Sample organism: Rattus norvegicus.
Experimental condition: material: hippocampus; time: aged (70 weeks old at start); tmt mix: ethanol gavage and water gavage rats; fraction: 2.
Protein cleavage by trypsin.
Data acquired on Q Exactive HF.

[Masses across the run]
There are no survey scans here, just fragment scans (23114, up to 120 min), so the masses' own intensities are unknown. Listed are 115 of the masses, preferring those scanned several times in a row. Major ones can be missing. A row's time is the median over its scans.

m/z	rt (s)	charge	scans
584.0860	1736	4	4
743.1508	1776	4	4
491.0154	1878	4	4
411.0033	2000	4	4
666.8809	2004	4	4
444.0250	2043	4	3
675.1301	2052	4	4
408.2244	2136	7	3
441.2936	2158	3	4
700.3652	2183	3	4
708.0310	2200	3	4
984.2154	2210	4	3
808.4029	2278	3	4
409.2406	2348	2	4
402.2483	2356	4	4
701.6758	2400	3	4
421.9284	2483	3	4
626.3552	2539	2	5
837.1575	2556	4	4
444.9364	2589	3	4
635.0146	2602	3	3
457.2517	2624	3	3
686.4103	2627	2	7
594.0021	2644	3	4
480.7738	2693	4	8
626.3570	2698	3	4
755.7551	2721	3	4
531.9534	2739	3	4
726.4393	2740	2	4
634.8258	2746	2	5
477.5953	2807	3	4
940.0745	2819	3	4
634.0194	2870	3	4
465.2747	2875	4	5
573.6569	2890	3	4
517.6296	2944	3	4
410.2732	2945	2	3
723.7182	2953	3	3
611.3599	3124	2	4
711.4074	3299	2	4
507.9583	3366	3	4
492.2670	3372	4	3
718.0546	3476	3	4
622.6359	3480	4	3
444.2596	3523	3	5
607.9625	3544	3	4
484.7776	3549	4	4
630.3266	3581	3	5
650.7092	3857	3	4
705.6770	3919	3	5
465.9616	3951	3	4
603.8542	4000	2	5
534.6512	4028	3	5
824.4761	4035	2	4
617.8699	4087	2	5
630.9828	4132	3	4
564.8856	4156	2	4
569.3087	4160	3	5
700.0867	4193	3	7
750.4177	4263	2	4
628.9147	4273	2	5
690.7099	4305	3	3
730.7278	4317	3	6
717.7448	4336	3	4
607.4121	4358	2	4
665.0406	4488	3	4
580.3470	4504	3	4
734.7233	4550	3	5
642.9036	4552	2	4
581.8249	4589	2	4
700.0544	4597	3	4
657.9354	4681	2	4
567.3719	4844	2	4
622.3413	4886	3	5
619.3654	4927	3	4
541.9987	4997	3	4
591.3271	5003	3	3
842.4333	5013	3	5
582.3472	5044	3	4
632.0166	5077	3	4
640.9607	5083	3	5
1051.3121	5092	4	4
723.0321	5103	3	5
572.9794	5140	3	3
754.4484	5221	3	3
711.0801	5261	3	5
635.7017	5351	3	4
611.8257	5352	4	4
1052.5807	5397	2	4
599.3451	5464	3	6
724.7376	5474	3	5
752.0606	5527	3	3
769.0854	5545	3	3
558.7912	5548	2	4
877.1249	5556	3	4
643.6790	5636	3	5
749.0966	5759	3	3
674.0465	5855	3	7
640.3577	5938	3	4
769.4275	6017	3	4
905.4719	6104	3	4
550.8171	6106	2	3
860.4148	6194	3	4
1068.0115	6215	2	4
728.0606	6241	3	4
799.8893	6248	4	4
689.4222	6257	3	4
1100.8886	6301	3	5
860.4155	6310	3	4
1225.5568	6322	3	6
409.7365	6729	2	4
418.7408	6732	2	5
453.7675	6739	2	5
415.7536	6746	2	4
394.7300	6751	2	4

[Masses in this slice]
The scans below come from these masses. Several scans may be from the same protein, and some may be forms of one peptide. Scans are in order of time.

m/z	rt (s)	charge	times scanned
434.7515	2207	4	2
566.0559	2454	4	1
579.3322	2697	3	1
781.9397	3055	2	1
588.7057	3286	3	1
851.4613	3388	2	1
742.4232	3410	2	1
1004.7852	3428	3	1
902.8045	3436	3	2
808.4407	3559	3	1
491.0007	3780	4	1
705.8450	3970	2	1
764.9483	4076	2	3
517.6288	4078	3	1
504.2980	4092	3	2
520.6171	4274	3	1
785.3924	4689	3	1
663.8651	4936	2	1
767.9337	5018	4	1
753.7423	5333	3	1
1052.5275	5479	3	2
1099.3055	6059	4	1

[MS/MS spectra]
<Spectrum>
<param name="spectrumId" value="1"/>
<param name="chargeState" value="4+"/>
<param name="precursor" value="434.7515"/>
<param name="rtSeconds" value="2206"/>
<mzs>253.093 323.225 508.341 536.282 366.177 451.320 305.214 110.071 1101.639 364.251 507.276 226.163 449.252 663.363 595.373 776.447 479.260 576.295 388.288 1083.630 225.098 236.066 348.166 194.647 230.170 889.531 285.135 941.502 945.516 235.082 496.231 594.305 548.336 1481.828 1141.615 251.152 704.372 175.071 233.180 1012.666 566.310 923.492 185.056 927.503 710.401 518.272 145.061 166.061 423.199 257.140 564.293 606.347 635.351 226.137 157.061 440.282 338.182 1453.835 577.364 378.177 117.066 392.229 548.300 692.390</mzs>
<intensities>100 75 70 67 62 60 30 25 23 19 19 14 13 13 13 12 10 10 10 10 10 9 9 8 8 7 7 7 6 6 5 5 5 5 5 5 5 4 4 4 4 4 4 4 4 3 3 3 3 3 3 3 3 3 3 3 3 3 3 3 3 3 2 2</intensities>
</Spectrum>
Candidates:
1. (+304.21)-DHLLGVSDSGK(+304.21) | probable
Protein: Guanine deaminase (Gda, Q9WTT6)
Annotated peaks:
m/z 451.320: y1
m/z 226.163: y1 2+
m/z 508.341: y2
m/z 595.373: y3
m/z 710.401: y4
m/z 1141.615: b8
m/z 577.364: y3-H2O
m/z 692.390: y4-H2O
m/z 110.071: immonium H
m/z 305.214: tag ion

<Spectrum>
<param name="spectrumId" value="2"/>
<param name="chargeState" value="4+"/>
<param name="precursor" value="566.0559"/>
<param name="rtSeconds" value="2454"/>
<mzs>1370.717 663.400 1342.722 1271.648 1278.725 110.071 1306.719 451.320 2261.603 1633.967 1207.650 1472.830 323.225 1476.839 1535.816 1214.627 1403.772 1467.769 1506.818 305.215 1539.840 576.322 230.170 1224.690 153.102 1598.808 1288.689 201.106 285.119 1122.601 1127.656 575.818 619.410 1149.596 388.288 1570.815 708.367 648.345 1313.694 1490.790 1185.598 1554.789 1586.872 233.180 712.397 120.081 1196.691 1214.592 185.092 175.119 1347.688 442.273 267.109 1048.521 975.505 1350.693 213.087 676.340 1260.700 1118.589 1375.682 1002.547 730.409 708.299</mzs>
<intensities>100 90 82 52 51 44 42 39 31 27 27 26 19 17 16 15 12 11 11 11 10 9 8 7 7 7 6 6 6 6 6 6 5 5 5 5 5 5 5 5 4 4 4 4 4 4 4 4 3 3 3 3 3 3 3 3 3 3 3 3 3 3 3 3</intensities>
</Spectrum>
Candidates:
1. (+304.21)-M(+15.99)SHLGRPDGVPMPDK(+304.21) | secure
Protein: Phosphoglycerate kinase 1 (Pgk1, P16617)
Annotated peaks:
m/z 451.320: y1
m/z 663.400: y3
m/z 676.340: b3
m/z 1002.547: b6
m/z 1214.627: b8
m/z 1271.648: b9
m/z 1370.717: b10
m/z 1467.769: b11
m/z 1598.808: b12
m/z 1207.650: b9-CH4SO
m/z 1306.719: b10-CH4SO
m/z 1403.772: b11-CH4SO
m/z 648.345: a3
m/z 1342.722: a10
m/z 1570.815: a12
m/z 110.071: immonium H
m/z 305.215: tag ion

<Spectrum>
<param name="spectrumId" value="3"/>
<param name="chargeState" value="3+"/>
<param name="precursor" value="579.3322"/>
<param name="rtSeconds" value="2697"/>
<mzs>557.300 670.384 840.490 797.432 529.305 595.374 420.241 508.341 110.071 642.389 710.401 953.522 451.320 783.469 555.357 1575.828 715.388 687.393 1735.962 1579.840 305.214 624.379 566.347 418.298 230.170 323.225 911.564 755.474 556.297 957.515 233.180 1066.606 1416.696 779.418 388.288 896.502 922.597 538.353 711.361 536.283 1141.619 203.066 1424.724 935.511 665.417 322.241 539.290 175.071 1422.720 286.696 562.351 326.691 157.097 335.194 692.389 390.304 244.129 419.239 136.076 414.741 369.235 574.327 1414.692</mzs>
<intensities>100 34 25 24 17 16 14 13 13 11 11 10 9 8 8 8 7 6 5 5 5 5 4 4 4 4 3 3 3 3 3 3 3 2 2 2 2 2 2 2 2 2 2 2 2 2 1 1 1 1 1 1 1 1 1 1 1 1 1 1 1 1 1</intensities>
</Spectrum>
Same neutral mass as scan 1, in a different charge state, but 8 min later. Shared peaks include that scan's b8, y1, y2, y3 and y4.
Candidates:
1. (+304.21)-DHLLGVSDSGK(+304.21) | secure
Protein: Guanine deaminase (Gda, Q9WTT6)
Annotated peaks:
m/z 451.320: y1
m/z 508.341: y2
m/z 595.374: y3
m/z 710.401: y4
m/z 797.432: y5
m/z 896.502: y6
m/z 953.522: y7
m/z 1066.606: y8
m/z 420.241: b1
m/z 557.300: b2
m/z 670.384: b3
m/z 783.469: b4
m/z 840.490: b5
m/z 1141.619: b8
m/z 692.389: y4-H2O
m/z 779.418: y5-H2O
m/z 935.511: y7-H2O
m/z 539.290: b2-H2O
m/z 326.691: b3-H2O 2+
m/z 529.305: a2
m/z 642.389: a3
m/z 755.474: a4
m/z 157.097: int(GV)
m/z 175.071: int(SD-CO)
m/z 203.066: int(SD)
m/z 244.129: int(GVS)
m/z 110.071: immonium H
m/z 305.214: tag ion

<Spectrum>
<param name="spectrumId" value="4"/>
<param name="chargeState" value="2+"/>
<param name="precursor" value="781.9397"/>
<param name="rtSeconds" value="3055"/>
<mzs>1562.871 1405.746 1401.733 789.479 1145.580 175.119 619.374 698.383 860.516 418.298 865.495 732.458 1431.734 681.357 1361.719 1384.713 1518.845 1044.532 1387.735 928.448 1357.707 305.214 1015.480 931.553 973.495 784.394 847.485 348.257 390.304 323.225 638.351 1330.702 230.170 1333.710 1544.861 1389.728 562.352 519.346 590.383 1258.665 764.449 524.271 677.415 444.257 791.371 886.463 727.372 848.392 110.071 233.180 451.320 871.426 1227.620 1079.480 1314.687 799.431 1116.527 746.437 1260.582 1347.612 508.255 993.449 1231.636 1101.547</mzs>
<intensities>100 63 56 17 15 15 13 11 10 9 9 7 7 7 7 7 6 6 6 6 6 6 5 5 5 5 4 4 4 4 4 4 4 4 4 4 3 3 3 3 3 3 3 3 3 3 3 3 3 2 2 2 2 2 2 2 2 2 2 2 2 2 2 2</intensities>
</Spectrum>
Candidates:
1. (+304.21)-LTASSTPPTLDR | secure
Protein: Exportin-4 (Xpo4, A0ABK0LER7)
Annotated peaks:
m/z 175.119: y1
m/z 698.383: y6
m/z 799.431: y7
m/z 886.463: y8
m/z 973.495: y9
m/z 1044.532: y10
m/z 1145.580: y11
m/z 418.298: b1
m/z 519.346: b2
m/z 590.383: b3
m/z 677.415: b4
m/z 764.449: b5
m/z 865.495: b6
m/z 681.357: y6-NH3
m/z 746.437: b5-H2O
m/z 847.485: b6-H2O
m/z 390.304: a1
m/z 1562.871: precursor
m/z 524.271: int(PPTLD)
m/z 305.214: tag ion
Likely interfering peptide: (+304.21)-SGLGLGAASGSTSGSGPADSVM(+15.99)R, charge 3, m/z 781.39; its peaks: y4 508.255, b3 562.352, b4 619.374, b5 732.458, b6 789.479, y7 791.371, y8 848.392, b7 860.516, b8 931.553, y11 1079.480

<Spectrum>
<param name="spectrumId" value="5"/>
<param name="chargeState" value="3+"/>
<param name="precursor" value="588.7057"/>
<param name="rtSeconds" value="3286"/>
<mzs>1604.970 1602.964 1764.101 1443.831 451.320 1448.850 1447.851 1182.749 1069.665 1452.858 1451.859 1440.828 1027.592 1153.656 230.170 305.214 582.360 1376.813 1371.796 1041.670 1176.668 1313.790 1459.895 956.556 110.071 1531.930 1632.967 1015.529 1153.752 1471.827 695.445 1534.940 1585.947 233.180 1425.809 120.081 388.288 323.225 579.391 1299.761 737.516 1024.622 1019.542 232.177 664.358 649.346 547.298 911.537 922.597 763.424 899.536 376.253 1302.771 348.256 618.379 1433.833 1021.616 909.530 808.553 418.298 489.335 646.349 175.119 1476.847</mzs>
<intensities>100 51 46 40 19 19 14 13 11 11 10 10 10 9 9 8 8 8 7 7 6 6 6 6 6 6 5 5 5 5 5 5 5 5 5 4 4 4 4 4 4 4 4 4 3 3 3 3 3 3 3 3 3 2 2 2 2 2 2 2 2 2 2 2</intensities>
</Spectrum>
Candidates:
1. (+304.21)-K(+304.21)AGGFLMK(+304.21) | secure
Protein: Phosphoglycerate kinase 1 (Pgk1, P16617)
Annotated peaks:
m/z 451.320: y1
m/z 582.360: y2
m/z 695.445: y3
m/z 899.536: y5
m/z 956.556: y6
m/z 1027.592: y7
m/z 737.516: b1
m/z 808.553: b2
m/z 922.597: b4
m/z 1069.665: b5
m/z 1182.749: b6
m/z 1313.790: b7
m/z 1041.670: a5
m/z 1764.101: precursor
m/z 120.081: immonium F
m/z 305.214: tag ion

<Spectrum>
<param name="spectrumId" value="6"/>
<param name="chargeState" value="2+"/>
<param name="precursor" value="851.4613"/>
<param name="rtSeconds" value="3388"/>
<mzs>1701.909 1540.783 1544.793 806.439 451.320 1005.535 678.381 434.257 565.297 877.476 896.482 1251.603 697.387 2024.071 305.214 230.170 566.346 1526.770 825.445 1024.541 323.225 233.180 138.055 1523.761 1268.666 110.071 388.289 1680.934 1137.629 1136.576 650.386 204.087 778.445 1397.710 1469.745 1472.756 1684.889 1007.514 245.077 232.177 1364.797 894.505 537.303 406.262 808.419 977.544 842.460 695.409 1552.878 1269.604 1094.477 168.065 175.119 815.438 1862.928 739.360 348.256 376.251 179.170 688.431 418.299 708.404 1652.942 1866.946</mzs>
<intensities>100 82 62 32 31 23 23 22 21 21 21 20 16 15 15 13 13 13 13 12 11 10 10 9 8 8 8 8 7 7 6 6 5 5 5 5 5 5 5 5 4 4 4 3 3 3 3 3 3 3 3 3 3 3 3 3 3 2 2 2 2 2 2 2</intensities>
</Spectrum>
Candidates:
1. (+304.21)-EMLQAQMDK(+304.21) | secure
Protein: Stalled ribosome sensor GCN1 (Gcn1, F1LRI5)
Annotated peaks:
m/z 451.320: y1
m/z 566.346: y2
m/z 697.387: y3
m/z 825.445: y4
m/z 896.482: y5
m/z 1024.541: y6
m/z 1137.629: y7
m/z 1268.666: y8
m/z 434.257: b1
m/z 565.297: b2
m/z 678.381: b3
m/z 806.439: b4
m/z 877.476: b5
m/z 1005.535: b6
m/z 1136.576: b7
m/z 1251.603: b8
m/z 808.419: y4-NH3
m/z 1007.514: y6-NH3
m/z 406.262: a1
m/z 537.303: a2
m/z 650.386: a3
m/z 778.445: a4
m/z 977.544: a6
m/z 842.460: precursor-H2O 2+
m/z 1701.909: precursor
m/z 305.214: tag ion

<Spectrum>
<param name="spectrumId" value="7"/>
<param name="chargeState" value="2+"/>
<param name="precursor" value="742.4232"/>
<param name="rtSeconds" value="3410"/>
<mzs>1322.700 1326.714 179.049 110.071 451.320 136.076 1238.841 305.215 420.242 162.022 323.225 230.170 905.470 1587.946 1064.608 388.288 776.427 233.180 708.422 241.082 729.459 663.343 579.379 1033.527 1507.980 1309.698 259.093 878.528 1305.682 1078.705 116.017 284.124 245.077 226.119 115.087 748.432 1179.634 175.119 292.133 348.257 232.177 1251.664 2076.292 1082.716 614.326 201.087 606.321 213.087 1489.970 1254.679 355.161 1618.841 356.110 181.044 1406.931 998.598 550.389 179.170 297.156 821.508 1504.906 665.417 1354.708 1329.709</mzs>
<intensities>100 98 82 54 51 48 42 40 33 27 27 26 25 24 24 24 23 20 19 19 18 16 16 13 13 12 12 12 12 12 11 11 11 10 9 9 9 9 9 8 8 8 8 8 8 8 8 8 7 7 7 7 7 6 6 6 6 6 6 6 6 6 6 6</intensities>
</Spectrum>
Candidates:
1. (+304.21)-DWGIEQK(+304.21) | secure
Protein: Transmembrane protein 181 (Tmem181, A0A8I6GD86)
Annotated peaks:
m/z 451.320: y1
m/z 579.379: y2
m/z 708.422: y3
m/z 821.508: y4
m/z 878.528: y5
m/z 1064.608: y6
m/z 420.242: b1
m/z 606.321: b2
m/z 663.343: b3
m/z 776.427: b4
m/z 905.470: b5
m/z 1033.527: b6
m/z 748.432: a4
m/z 305.215: tag ion

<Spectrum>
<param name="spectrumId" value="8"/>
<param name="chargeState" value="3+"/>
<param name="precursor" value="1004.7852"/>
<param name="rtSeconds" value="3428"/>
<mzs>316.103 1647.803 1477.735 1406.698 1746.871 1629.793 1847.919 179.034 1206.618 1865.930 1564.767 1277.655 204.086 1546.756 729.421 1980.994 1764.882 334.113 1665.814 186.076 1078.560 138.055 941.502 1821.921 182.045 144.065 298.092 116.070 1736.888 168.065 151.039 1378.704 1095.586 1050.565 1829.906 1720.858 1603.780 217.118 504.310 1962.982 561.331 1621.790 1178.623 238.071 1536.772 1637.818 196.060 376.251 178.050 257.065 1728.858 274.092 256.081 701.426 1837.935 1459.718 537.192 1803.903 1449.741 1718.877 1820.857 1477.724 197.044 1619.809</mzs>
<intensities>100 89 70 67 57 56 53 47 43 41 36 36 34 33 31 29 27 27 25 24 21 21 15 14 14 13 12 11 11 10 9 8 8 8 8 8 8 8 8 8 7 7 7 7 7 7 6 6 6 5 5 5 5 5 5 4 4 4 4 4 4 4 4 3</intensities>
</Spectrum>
Candidates: unknown

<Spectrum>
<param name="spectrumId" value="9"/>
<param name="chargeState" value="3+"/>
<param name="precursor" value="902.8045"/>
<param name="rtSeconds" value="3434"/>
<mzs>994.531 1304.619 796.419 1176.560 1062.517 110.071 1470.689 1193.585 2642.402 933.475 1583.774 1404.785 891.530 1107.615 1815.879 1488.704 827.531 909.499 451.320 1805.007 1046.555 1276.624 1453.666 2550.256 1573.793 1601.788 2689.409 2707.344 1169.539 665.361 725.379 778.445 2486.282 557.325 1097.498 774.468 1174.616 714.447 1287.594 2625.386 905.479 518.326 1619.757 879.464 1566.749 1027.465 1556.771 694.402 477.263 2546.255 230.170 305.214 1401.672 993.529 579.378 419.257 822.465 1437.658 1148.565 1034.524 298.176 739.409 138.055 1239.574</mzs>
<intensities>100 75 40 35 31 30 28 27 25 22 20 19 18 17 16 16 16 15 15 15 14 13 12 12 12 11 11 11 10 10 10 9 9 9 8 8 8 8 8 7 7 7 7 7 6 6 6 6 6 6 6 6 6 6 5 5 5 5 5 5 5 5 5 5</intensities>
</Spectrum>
Candidates:
1. (+304.21)-NVM(+15.99)LLPVGSADDGAHSQNEK(+304.21) | secure
Protein: Cytosolic non-specific dipeptidase (Cndp2, Q6Q0N1)
Annotated peaks:
m/z 451.320: y1
m/z 694.402: y3
m/z 822.465: y4
m/z 909.499: y5
m/z 1046.555: y6
m/z 1174.616: y8
m/z 1619.757: y13
m/z 1815.879: y15
m/z 419.257: b1
m/z 518.326: b2
m/z 665.361: b3
m/z 778.445: b4
m/z 891.530: b5
m/z 714.447: b4-CH4SO
m/z 827.531: b5-CH4SO
m/z 110.071: immonium H
m/z 305.214: tag ion

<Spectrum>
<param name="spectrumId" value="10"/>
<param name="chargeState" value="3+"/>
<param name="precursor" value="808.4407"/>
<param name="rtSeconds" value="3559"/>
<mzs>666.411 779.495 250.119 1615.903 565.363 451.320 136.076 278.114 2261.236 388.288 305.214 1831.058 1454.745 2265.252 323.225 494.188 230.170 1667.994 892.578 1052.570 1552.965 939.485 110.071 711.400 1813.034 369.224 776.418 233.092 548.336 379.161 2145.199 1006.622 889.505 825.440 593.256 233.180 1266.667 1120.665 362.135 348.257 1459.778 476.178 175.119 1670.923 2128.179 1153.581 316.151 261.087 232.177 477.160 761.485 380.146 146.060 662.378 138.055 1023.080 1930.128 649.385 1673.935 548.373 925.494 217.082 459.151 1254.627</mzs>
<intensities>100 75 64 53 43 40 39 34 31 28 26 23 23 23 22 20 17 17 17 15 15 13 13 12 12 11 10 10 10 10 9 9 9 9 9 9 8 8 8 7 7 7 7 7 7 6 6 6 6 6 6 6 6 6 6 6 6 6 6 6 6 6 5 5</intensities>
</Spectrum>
Candidates:
1. NYTDVYDK(+304.21)NNLLTNK(+304.21) | secure
Protein: Guanine deaminase (Gda, Q9WTT6)
Annotated peaks:
m/z 451.320: y1
m/z 565.363: y2
m/z 666.411: y3
m/z 779.495: y4
m/z 892.578: y5
m/z 1006.622: y6
m/z 1120.665: y7
m/z 1552.965: y8
m/z 1667.994: y9
m/z 1831.058: y10
m/z 1930.128: y11
m/z 1023.080: y12 2+
m/z 278.114: b2
m/z 379.161: b3
m/z 494.188: b4
m/z 593.256: b5
m/z 548.336: y2-NH3
m/z 649.385: y3-NH3
m/z 761.485: y4-H2O
m/z 1813.034: y10-H2O
m/z 2128.179: y13-H2O
m/z 261.087: b2-NH3
m/z 362.135: b3-NH3
m/z 476.178: b4-H2O
m/z 477.160: b4-NH3
m/z 250.119: a2
m/z 217.082: int(TD)
m/z 316.151: int(TDV)
m/z 380.146: int(YTD)
m/z 662.378: int(DK(+304.21)N)
m/z 711.400: int(YDK(+304.21))
m/z 776.418: int(DK(+304.21)NN)
m/z 825.440: int(YDK(+304.21)N)
m/z 136.076: immonium Y
m/z 305.214: tag ion

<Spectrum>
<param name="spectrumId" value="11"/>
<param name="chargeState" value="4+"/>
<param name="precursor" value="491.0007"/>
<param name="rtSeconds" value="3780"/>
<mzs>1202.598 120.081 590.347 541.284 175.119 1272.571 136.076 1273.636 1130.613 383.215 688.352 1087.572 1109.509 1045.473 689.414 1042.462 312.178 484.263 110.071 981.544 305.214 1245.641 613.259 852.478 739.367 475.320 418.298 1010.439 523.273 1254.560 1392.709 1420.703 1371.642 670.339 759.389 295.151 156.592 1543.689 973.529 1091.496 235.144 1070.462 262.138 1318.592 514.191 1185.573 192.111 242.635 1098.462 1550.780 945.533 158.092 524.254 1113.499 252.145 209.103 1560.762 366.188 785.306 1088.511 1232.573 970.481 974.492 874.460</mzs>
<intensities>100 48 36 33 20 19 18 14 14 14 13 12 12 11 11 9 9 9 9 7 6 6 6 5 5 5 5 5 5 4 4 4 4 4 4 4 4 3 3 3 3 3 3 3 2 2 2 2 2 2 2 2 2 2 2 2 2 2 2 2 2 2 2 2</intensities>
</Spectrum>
Candidates:
1. (+304.21)-LGDVYVNDAFGTAHR + a sodium ion in place of a proton (+21.982 Da) (site open) | probable
Protein: Phosphoglycerate kinase 1 (Pgk1, P16617)
Annotated peaks:
m/z 175.119: y1
m/z 312.178: y2
m/z 156.592: y2 2+
m/z 383.215: y3
m/z 192.111: y3 2+
m/z 484.263: y4
m/z 242.635: y4 2+
m/z 541.284: y5
m/z 688.352: y6
m/z 759.389: y7
m/z 1010.439: y9
m/z 1109.509: y10
m/z 1272.571: y11
m/z 1371.642: y12
m/z 1543.689: y14
m/z 418.298: b1
m/z 475.320: b2
m/z 590.347: b3
m/z 689.414: b4
m/z 852.478: b5
m/z 1202.598: b8
m/z 1273.636: b9
m/z 1420.703: b10
m/z 158.092: y1-NH3
m/z 295.151: y2-NH3
m/z 366.188: y3-NH3
m/z 523.273: y5-H2O
m/z 524.254: y5-NH3
m/z 262.138: y5-H2O 2+
m/z 670.339: y6-H2O
m/z 1091.496: y10-H2O
m/z 1254.560: y11-H2O
m/z 1185.573: b8-NH3
m/z 1560.762: b12-H2O
m/z 1245.641: a9
m/z 1392.709: a10
m/z 209.103: int(AH)
m/z 514.191: int(YVND(+21.98))
m/z 110.071: immonium H
m/z 120.081: immonium F
m/z 136.076: immonium Y
m/z 305.214: tag ion

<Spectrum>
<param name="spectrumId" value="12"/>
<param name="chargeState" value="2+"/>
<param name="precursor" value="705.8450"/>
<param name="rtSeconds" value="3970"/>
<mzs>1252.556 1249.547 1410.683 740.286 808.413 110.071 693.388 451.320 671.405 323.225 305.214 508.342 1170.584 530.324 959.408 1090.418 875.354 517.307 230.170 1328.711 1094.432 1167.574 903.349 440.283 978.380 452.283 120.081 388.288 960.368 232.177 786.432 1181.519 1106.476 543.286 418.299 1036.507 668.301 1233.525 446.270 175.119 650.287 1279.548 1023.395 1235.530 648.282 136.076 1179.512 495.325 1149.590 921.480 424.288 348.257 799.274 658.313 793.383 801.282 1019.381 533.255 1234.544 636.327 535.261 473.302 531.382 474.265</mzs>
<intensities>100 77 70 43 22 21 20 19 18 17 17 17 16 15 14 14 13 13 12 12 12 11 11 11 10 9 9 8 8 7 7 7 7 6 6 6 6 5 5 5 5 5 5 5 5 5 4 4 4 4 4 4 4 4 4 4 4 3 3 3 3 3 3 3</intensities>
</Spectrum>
Candidates: none found

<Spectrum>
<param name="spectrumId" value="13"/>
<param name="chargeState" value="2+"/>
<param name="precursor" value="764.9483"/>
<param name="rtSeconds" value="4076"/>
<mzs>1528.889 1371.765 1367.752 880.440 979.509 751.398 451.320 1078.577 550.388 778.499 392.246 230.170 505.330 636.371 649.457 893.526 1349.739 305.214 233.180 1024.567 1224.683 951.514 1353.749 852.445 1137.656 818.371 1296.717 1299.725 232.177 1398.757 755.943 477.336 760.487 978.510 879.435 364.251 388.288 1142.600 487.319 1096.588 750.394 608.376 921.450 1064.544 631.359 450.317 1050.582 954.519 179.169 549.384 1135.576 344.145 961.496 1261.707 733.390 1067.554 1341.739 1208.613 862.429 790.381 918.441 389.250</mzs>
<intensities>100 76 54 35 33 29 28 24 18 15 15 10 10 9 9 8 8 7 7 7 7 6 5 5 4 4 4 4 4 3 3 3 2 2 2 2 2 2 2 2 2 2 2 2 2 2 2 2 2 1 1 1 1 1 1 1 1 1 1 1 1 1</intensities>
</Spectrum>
Candidates:
1. (+304.21)-SLMDEVVK(+304.21) | secure
Protein: Phosphoglycerate kinase 1 (Pgk1, P16617)
Annotated peaks:
m/z 451.320: y1
m/z 550.388: y2
m/z 649.457: y3
m/z 778.499: y4
m/z 893.526: y5
m/z 1024.567: y6
m/z 1137.656: y7
m/z 392.246: b1
m/z 505.330: b2
m/z 636.371: b3
m/z 751.398: b4
m/z 880.440: b5
m/z 979.509: b6
m/z 1078.577: b7
m/z 760.487: y4-H2O
m/z 487.319: b2-H2O
m/z 733.390: b4-H2O
m/z 862.429: b5-H2O
m/z 961.496: b6-H2O
m/z 364.251: a1
m/z 477.336: a2
m/z 608.376: a3
m/z 852.445: a5
m/z 951.514: a6
m/z 1050.582: a7
m/z 755.943: precursor-H2O 2+
m/z 1528.889: precursor
m/z 344.145: int(DEV)
m/z 305.214: tag ion

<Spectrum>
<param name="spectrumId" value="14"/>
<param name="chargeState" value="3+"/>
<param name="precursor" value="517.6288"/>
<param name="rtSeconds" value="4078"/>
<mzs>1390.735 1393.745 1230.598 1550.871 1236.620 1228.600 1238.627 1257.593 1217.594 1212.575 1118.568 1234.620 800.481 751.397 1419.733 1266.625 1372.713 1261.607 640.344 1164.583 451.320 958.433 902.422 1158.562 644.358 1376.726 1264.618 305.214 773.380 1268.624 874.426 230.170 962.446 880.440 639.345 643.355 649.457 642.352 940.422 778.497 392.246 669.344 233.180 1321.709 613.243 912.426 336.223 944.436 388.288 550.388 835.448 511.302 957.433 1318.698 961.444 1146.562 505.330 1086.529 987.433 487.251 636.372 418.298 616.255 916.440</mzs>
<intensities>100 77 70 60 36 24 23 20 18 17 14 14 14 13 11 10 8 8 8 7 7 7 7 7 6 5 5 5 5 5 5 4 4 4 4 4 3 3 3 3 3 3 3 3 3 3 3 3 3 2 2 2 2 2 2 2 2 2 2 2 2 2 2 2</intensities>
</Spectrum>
Candidates:
1. (+304.21)-SLMDEVVK(+304.21), carrying a sodium ion in place of a proton (+21.982 Da) at an undetermined site | uncertain
Protein: Phosphoglycerate kinase 1 (Pgk1, P16617), if the peptide is right
Annotated peaks:
m/z 451.320: y1
m/z 550.388: y2
m/z 649.457: y3
m/z 800.481: y4
m/z 392.246: b1
m/z 505.330: b2
m/z 636.372: b3
m/z 751.397: b4
m/z 902.422: b5
m/z 874.426: a5
m/z 1550.871: precursor
m/z 305.214: tag ion

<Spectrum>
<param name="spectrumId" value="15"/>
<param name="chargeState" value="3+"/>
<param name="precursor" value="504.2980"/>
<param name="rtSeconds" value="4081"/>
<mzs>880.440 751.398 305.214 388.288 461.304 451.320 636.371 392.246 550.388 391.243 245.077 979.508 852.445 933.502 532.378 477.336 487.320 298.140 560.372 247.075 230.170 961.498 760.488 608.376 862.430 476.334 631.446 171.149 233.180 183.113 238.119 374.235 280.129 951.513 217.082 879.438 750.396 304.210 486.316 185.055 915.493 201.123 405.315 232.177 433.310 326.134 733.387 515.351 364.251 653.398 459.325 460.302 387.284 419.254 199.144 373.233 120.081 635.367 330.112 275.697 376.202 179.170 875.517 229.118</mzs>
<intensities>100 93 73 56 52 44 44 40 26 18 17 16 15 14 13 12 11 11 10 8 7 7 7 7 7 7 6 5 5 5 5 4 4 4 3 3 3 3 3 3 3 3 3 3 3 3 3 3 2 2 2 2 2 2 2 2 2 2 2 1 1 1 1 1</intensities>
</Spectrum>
Candidates: not identified

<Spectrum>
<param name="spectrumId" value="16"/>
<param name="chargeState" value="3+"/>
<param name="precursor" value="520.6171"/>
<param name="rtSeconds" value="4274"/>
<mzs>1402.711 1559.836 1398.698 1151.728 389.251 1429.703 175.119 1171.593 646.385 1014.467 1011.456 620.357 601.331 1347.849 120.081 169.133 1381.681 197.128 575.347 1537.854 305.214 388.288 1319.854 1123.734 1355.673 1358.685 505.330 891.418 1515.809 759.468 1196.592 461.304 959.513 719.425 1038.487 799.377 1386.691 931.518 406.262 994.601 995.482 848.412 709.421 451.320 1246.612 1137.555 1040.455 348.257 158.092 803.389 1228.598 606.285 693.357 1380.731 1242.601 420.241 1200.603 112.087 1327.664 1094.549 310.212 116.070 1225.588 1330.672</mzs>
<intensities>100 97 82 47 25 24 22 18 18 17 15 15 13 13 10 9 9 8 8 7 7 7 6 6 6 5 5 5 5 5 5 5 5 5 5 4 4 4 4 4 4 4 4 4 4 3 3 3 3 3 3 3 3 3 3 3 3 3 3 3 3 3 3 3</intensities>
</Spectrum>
Candidates:
1. (+304.21)-TVFGVEPDLTR with a sodium ion in place of a proton (+21.982 Da); the site is not settled | probable
Protein: Cytosolic non-specific dipeptidase (Cndp2, Q6Q0N1)
Annotated peaks:
m/z 175.119: y1
m/z 389.251: y3
m/z 601.331: y5
m/z 406.262: b1
m/z 505.330: b2
m/z 709.421: b4
m/z 959.513: b6
m/z 1171.593: b8
m/z 158.092: y1-NH3
m/z 891.418: y8-NH3
m/z 1038.487: y9-NH3
m/z 1137.555: y10-NH3
m/z 931.518: a6
m/z 1559.836: precursor
m/z 112.087: immonium R-NH3
m/z 120.081: immonium F
m/z 305.214: tag ion

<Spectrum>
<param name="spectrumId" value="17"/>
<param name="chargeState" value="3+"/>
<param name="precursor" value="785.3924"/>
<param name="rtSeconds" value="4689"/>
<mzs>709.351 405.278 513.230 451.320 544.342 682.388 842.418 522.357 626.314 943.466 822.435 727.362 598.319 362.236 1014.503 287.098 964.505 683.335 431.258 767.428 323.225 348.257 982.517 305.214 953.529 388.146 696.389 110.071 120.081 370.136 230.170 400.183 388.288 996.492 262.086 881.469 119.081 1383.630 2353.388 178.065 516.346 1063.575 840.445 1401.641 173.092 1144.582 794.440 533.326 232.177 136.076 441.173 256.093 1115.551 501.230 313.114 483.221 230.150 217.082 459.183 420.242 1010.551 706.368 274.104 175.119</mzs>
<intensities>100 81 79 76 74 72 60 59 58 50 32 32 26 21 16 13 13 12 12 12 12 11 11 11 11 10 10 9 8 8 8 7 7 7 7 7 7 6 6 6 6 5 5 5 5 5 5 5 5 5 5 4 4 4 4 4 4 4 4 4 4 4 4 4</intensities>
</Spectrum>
Candidates:
1. (+304.21)-GC(+47.98)ITIIGGGDTATC(+57.02)C(+57.02)AK(+304.21) | probable
Protein: Phosphoglycerate kinase 1 (Pgk1, P16617)
Annotated peaks:
m/z 451.320: y1
m/z 522.357: y2
m/z 682.388: y3
m/z 842.418: y4
m/z 943.466: y5
m/z 1014.503: y6
m/z 1115.551: y7
m/z 1401.641: y11
m/z 362.236: b1
m/z 513.230: b2
m/z 626.314: b3
m/z 727.362: b4
m/z 840.445: b5
m/z 953.529: b6
m/z 1010.551: b7
m/z 996.492: y6-H2O
m/z 1383.630: y11-H2O
m/z 709.351: b4-H2O
m/z 822.435: b5-H2O
m/z 598.319: a3
m/z 173.092: int(TA)
m/z 217.082: int(DT)
m/z 256.093: int(GDT-H2O)
m/z 262.086: int(TC(+57.02))
m/z 274.104: int(GDT)
m/z 287.098: int(GGGD)
m/z 305.214: tag ion

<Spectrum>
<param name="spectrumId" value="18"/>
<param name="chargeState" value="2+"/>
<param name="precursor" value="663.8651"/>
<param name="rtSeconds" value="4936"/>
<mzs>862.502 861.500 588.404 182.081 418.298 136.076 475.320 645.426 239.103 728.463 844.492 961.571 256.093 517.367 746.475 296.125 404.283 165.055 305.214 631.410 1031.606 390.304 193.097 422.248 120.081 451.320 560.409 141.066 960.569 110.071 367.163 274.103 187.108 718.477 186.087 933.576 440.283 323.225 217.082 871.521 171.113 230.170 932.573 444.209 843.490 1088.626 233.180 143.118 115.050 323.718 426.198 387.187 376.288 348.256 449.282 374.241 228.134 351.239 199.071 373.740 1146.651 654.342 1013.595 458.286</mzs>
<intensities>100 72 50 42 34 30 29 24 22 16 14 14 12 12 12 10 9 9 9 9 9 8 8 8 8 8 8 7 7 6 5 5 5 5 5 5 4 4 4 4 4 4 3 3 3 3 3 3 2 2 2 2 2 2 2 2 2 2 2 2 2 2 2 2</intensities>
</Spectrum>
Candidates:
1. (+304.21)-IGLGTDVAGGY | secure
Protein: Guanine deaminase (Gda, Q9WTT6)
Annotated peaks:
m/z 182.081: y1
m/z 239.103: y2
m/z 296.125: y3
m/z 367.163: y4
m/z 418.298: b1
m/z 475.320: b2
m/z 588.404: b3
m/z 645.426: b4
m/z 746.475: b5
m/z 861.500: b6
m/z 960.569: b7
m/z 1031.606: b8
m/z 1088.626: b9
m/z 728.463: b5-H2O
m/z 843.490: b6-H2O
m/z 1013.595: b8-H2O
m/z 390.304: a1
m/z 560.409: a3
m/z 718.477: a5
m/z 932.573: a7
m/z 115.050: int(GG)
m/z 143.118: int(GL-CO)
m/z 171.113: int(GL)
m/z 186.087: int(AGG)
m/z 199.071: int(TD-H2O)
m/z 217.082: int(TD)
m/z 228.134: int(GLG)
m/z 256.093: int(GTD-H2O)
m/z 274.103: int(GTD)
m/z 387.187: int(LGTD)
m/z 136.076: immonium Y
m/z 305.214: tag ion

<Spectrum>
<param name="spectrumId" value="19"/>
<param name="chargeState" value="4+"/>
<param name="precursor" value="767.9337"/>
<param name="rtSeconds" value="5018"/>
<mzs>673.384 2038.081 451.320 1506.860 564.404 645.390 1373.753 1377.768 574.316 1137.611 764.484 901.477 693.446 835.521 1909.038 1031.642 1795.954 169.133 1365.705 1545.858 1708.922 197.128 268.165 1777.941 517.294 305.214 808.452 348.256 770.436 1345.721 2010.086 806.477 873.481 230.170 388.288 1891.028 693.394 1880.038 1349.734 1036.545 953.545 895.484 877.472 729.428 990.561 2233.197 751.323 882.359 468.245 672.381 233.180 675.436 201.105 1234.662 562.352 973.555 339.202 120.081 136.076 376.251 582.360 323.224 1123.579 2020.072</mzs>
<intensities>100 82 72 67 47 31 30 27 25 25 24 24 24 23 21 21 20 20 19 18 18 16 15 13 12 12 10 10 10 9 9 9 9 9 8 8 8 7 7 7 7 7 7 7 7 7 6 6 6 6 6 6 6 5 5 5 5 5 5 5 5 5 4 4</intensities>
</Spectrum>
Candidates:
1. (+304.21)-PDGVPMPDK(+304.21)YSLEPVAAELK(+304.21) | secure
Protein: Phosphoglycerate kinase 1 (Pgk1, P16617)
Annotated peaks:
m/z 451.320: y1
m/z 564.404: y2
m/z 693.446: y3
m/z 764.484: y4
m/z 835.521: y5
m/z 1031.642: y7
m/z 517.294: b2
m/z 574.316: b3
m/z 673.384: b4
m/z 770.436: b5
m/z 901.477: b6
m/z 1545.858: b9
m/z 1708.922: b10
m/z 1795.954: b11
m/z 1909.038: b12
m/z 2038.081: b13
m/z 675.436: y3-H2O
m/z 1777.941: b11-H2O
m/z 1891.028: b12-H2O
m/z 2020.072: b13-H2O
m/z 645.390: a4
m/z 873.481: a6
m/z 2010.086: a13
m/z 169.133: int(VP-CO)
m/z 197.128: int(VP)
m/z 268.165: int(PVA)
m/z 339.202: int(PVAA)
m/z 468.245: int(PVAAE)
m/z 808.452: int(PDK(+304.21)Y)
m/z 895.484: int(PDK(+304.21)YS)
m/z 1036.545: int(PMPDK(+304.21)Y)
m/z 136.076: immonium Y
m/z 305.214: tag ion

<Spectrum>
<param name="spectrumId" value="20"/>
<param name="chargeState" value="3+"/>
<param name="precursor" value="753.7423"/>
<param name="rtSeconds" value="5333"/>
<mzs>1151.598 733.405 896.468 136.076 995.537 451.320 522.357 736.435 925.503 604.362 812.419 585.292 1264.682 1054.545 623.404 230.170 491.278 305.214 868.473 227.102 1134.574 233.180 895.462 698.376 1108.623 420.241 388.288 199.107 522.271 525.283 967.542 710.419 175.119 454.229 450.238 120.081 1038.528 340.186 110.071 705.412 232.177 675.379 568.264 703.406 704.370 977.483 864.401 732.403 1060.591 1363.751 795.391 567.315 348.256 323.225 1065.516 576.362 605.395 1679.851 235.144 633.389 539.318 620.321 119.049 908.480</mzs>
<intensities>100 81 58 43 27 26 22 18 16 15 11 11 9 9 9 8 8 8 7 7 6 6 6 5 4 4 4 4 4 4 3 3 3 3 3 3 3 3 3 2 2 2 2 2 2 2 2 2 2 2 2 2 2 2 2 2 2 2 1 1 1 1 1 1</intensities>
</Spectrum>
Candidates:
1. (+304.21)-DALEYVIPELNIHC(+57.02)LR | secure
Protein: Signal-induced proliferation-associated 1 like 3 (Sipa1l3, F1LYG2)
Annotated peaks:
m/z 175.119: y1
m/z 585.292: y4
m/z 698.376: y5
m/z 812.419: y6
m/z 925.503: y7
m/z 1054.545: y8
m/z 1151.598: y9
m/z 1264.682: y10
m/z 1363.751: y11
m/z 420.241: b1
m/z 491.278: b2
m/z 604.362: b3
m/z 733.405: b4
m/z 896.468: b5
m/z 995.537: b6
m/z 1108.623: b7
m/z 568.264: y4-NH3
m/z 795.391: y6-NH3
m/z 908.480: y7-NH3
m/z 1134.574: y9-NH3
m/z 576.362: a3
m/z 705.412: a4
m/z 868.473: a5
m/z 967.542: a6
m/z 199.107: int(PE-CO)
m/z 227.102: int(PE)
m/z 340.186: int(IPE)
m/z 454.229: int(PELN)
m/z 567.315: int(PELNI)
m/z 704.370: int(PELNIH)
m/z 110.071: immonium H
m/z 136.076: immonium Y
m/z 305.214: tag ion

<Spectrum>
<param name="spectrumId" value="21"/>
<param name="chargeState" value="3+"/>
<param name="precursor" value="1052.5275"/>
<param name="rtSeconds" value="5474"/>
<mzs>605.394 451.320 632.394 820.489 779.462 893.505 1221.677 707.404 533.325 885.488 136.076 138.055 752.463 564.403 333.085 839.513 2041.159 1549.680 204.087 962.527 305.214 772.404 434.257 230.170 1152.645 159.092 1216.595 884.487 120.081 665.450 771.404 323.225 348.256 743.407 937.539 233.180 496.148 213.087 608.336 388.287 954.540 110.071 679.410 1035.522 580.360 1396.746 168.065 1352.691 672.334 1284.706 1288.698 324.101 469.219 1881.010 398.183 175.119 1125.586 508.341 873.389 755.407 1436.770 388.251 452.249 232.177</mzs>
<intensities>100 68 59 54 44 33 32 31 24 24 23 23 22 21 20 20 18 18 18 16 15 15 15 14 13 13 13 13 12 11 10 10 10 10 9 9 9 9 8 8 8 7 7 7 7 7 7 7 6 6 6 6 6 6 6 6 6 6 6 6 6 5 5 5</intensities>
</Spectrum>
Candidates:
1. (+304.21)-EVVFNC(+57.02)YC(+57.02)GDVIGWTPDSSTIK(+304.21) | secure
Protein: Signal-induced proliferation-associated 1 like 3 (Sipa1l3, F1LYG2)
Annotated peaks:
m/z 451.320: y1
m/z 564.403: y2
m/z 665.450: y3
m/z 839.513: y5
m/z 954.540: y6
m/z 1152.645: y8
m/z 434.257: b1
m/z 533.325: b2
m/z 632.394: b3
m/z 779.462: b4
m/z 893.505: b5
m/z 1216.595: b7
m/z 1035.522: b6-H2O
m/z 333.085: int(C(+57.02)GD)
m/z 496.148: int(YC(+57.02)GD)
m/z 120.081: immonium F
m/z 136.076: immonium Y
m/z 159.092: immonium W
m/z 305.214: tag ion
Likely interfering peptide: (+304.21)-M(+15.99)YGVLPWNAFPGK(+304.21), charge 2, m/z 1052.58; its peaks: y2 508.341, y3 605.394, b3 672.334, y4 752.463, b4 771.404, b5 884.487, y6 937.539, b9 1352.691

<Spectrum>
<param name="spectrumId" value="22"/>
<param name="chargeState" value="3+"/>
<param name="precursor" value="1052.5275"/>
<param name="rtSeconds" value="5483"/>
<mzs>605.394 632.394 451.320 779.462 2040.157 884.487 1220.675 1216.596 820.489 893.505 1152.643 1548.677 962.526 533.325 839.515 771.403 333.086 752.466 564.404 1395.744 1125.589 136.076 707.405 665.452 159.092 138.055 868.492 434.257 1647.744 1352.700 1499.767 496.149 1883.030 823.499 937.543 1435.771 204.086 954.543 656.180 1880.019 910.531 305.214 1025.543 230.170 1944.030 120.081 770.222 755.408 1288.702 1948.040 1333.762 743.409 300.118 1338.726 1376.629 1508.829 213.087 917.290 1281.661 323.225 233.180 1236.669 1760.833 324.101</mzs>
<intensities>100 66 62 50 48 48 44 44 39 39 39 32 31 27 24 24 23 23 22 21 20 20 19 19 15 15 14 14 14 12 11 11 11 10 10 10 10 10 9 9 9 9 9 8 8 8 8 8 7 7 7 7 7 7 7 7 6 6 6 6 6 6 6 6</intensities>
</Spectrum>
Same precursor as scan 21 and at about the same time. The peaks in common include scan 21's b5, b7, y1, y2, y3, y5, y6 and y8.
Candidates:
1. (+304.21)-EVVFNC(+57.02)YC(+57.02)GDVIGWTPDSSTIK(+304.21) | secure
Protein: Signal-induced proliferation-associated 1 like 3 (Sipa1l3, F1LYG2)
Annotated peaks:
m/z 451.320: y1
m/z 564.404: y2
m/z 665.452: y3
m/z 839.515: y5
m/z 954.543: y6
m/z 1152.643: y8
m/z 1338.726: y9
m/z 1395.744: y10
m/z 1508.829: y11
m/z 434.257: b1
m/z 533.325: b2
m/z 632.394: b3
m/z 779.462: b4
m/z 893.505: b5
m/z 1216.596: b7
m/z 1376.629: b8
m/z 1548.677: b10
m/z 1647.744: b11
m/z 1760.833: b12
m/z 213.087: int(PD)
m/z 300.118: int(PDS)
m/z 324.101: int(C(+57.02)Y)
m/z 333.086: int(C(+57.02)GD)
m/z 496.149: int(YC(+57.02)GD)
m/z 120.081: immonium F
m/z 136.076: immonium Y
m/z 159.092: immonium W
m/z 305.214: tag ion
Likely interfering peptide: (+304.21)-M(+15.99)YGVLPWNAFPGK(+304.21), charge 2, m/z 1052.58; its peaks: y3 605.394, y4 752.466, b4 771.403, y5 823.499, b5 884.487, y6 937.543, y8 1220.675, b8 1281.661, y9 1333.762, b9 1352.700, b10 1499.767

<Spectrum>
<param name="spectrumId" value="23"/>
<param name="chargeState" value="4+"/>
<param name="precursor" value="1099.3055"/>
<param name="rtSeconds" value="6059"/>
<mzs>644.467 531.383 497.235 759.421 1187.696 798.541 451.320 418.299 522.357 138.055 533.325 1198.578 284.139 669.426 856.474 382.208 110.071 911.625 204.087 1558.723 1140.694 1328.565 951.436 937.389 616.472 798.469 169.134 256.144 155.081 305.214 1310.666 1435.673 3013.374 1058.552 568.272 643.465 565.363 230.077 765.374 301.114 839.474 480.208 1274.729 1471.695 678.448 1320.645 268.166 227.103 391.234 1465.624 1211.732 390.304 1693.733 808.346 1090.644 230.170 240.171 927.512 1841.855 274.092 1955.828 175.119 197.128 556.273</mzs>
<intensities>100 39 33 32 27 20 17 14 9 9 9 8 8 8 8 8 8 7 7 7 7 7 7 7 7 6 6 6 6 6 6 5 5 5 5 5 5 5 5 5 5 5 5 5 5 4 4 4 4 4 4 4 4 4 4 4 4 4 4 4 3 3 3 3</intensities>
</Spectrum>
Candidates:
1. (+304.21)-ILIPGINDAVAPVTDEEHELYDHIDFDMEEFAK(+304.21) | secure
Protein: Cytosolic non-specific dipeptidase (Cndp2, Q6Q0N1)
Annotated peaks:
m/z 451.320: y1
m/z 522.357: y2
m/z 669.426: y3
m/z 798.469: y4
m/z 927.512: y5
m/z 1058.552: y6
m/z 1320.645: y8
m/z 1435.673: y9
m/z 3013.374: y22
m/z 418.299: b1
m/z 531.383: b2
m/z 644.467: b3
m/z 798.541: b5
m/z 911.625: b6
m/z 1140.694: b8
m/z 1211.732: b9
m/z 390.304: a1
m/z 616.472: a3
m/z 155.081: int(PG)
m/z 169.134: int(PV-CO)
m/z 197.128: int(PV)
m/z 230.077: int(ND)
m/z 268.166: int(IPG)
m/z 301.114: int(NDA)
m/z 382.208: int(PGIN)
m/z 497.235: int(PGIND)
m/z 568.272: int(PGINDA)
m/z 110.071: immonium H
m/z 305.214: tag ion

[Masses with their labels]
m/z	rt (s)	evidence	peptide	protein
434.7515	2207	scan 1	(+304.21)-DHLLGVSDSGK(+304.21)	Gda
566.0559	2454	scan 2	(+304.21)-M(+15.99)SHLGRPDGVPMPDK(+304.21)	Pgk1
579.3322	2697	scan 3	(+304.21)-DHLLGVSDSGK(+304.21)	Gda
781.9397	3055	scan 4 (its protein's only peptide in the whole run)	(+304.21)-LTASSTPPTLDR	Xpo4 (rests on one peptide)
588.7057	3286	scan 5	(+304.21)-K(+304.21)AGGFLMK(+304.21)	Pgk1
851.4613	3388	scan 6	(+304.21)-EMLQAQMDK(+304.21)	Gcn1
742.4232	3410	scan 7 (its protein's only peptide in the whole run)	(+304.21)-DWGIEQK(+304.21)	Tmem181 (rests on one peptide)
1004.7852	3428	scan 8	not assigned	-
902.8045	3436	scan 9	(+304.21)-NVM(+15.99)LLPVGSADDGAHSQNEK(+304.21)	Cndp2
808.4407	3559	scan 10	NYTDVYDK(+304.21)NNLLTNK(+304.21)	Gda
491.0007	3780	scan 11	(+304.21)-LGDVYVNDAFGTAHR plus a sodium ion in place of a proton (+21.982 Da), site not determined	Pgk1
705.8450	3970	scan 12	not assigned	-
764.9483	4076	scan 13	(+304.21)-SLMDEVVK(+304.21)	Pgk1
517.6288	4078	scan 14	(+304.21)-SLMDEVVK(+304.21) + a sodium ion in place of a proton (+21.982 Da) (site open) (only a guess)	Pgk1, if the peptide is right
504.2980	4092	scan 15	not assigned	-
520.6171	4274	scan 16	(+304.21)-TVFGVEPDLTR with a sodium ion in place of a proton (+21.982 Da); the site is not settled	Cndp2
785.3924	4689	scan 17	(+304.21)-GC(+47.98)ITIIGGGDTATC(+57.02)C(+57.02)AK(+304.21)	Pgk1
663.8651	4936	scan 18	(+304.21)-IGLGTDVAGGY	Gda
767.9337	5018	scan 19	(+304.21)-PDGVPMPDK(+304.21)YSLEPVAAELK(+304.21)	Pgk1
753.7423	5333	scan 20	(+304.21)-DALEYVIPELNIHC(+57.02)LR	Sipa1l3
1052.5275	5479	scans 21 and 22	(+304.21)-EVVFNC(+57.02)YC(+57.02)GDVIGWTPDSSTIK(+304.21)	Sipa1l3
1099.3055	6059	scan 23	(+304.21)-ILIPGINDAVAPVTDEEHELYDHIDFDMEEFAK(+304.21)	Cndp2

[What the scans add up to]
- Scans 1, 3, 10 and 18: 3 peptides of Guanine deaminase (Gda, Q9WTT6). These scans cover residues 31-41, 260-274 and 325-335 of its 454 residues.
- Scans 2, 5, 11, 13, 17 and 19: 6 peptides of Phosphoglycerate kinase 1 (Pgk1, P16617). These scans cover residues 61-86, 157-171, 184-191, 354-361 and 366-382 of its 417 residues. Scan 14 may belong here too.
- Scans 9, 16 and 23: 3 peptides of Cytosolic non-specific dipeptidase (Cndp2, Q6Q0N1). These scans cover residues 257-289, 403-413 and 431-450 of its 475 residues.
- Scans 20, 21 and 22: 2 peptides of Signal-induced proliferation-associated 1 like 3 (Sipa1l3, F1LYG2). These scans cover residues 578-593 and 900-921 of its 1776 residues.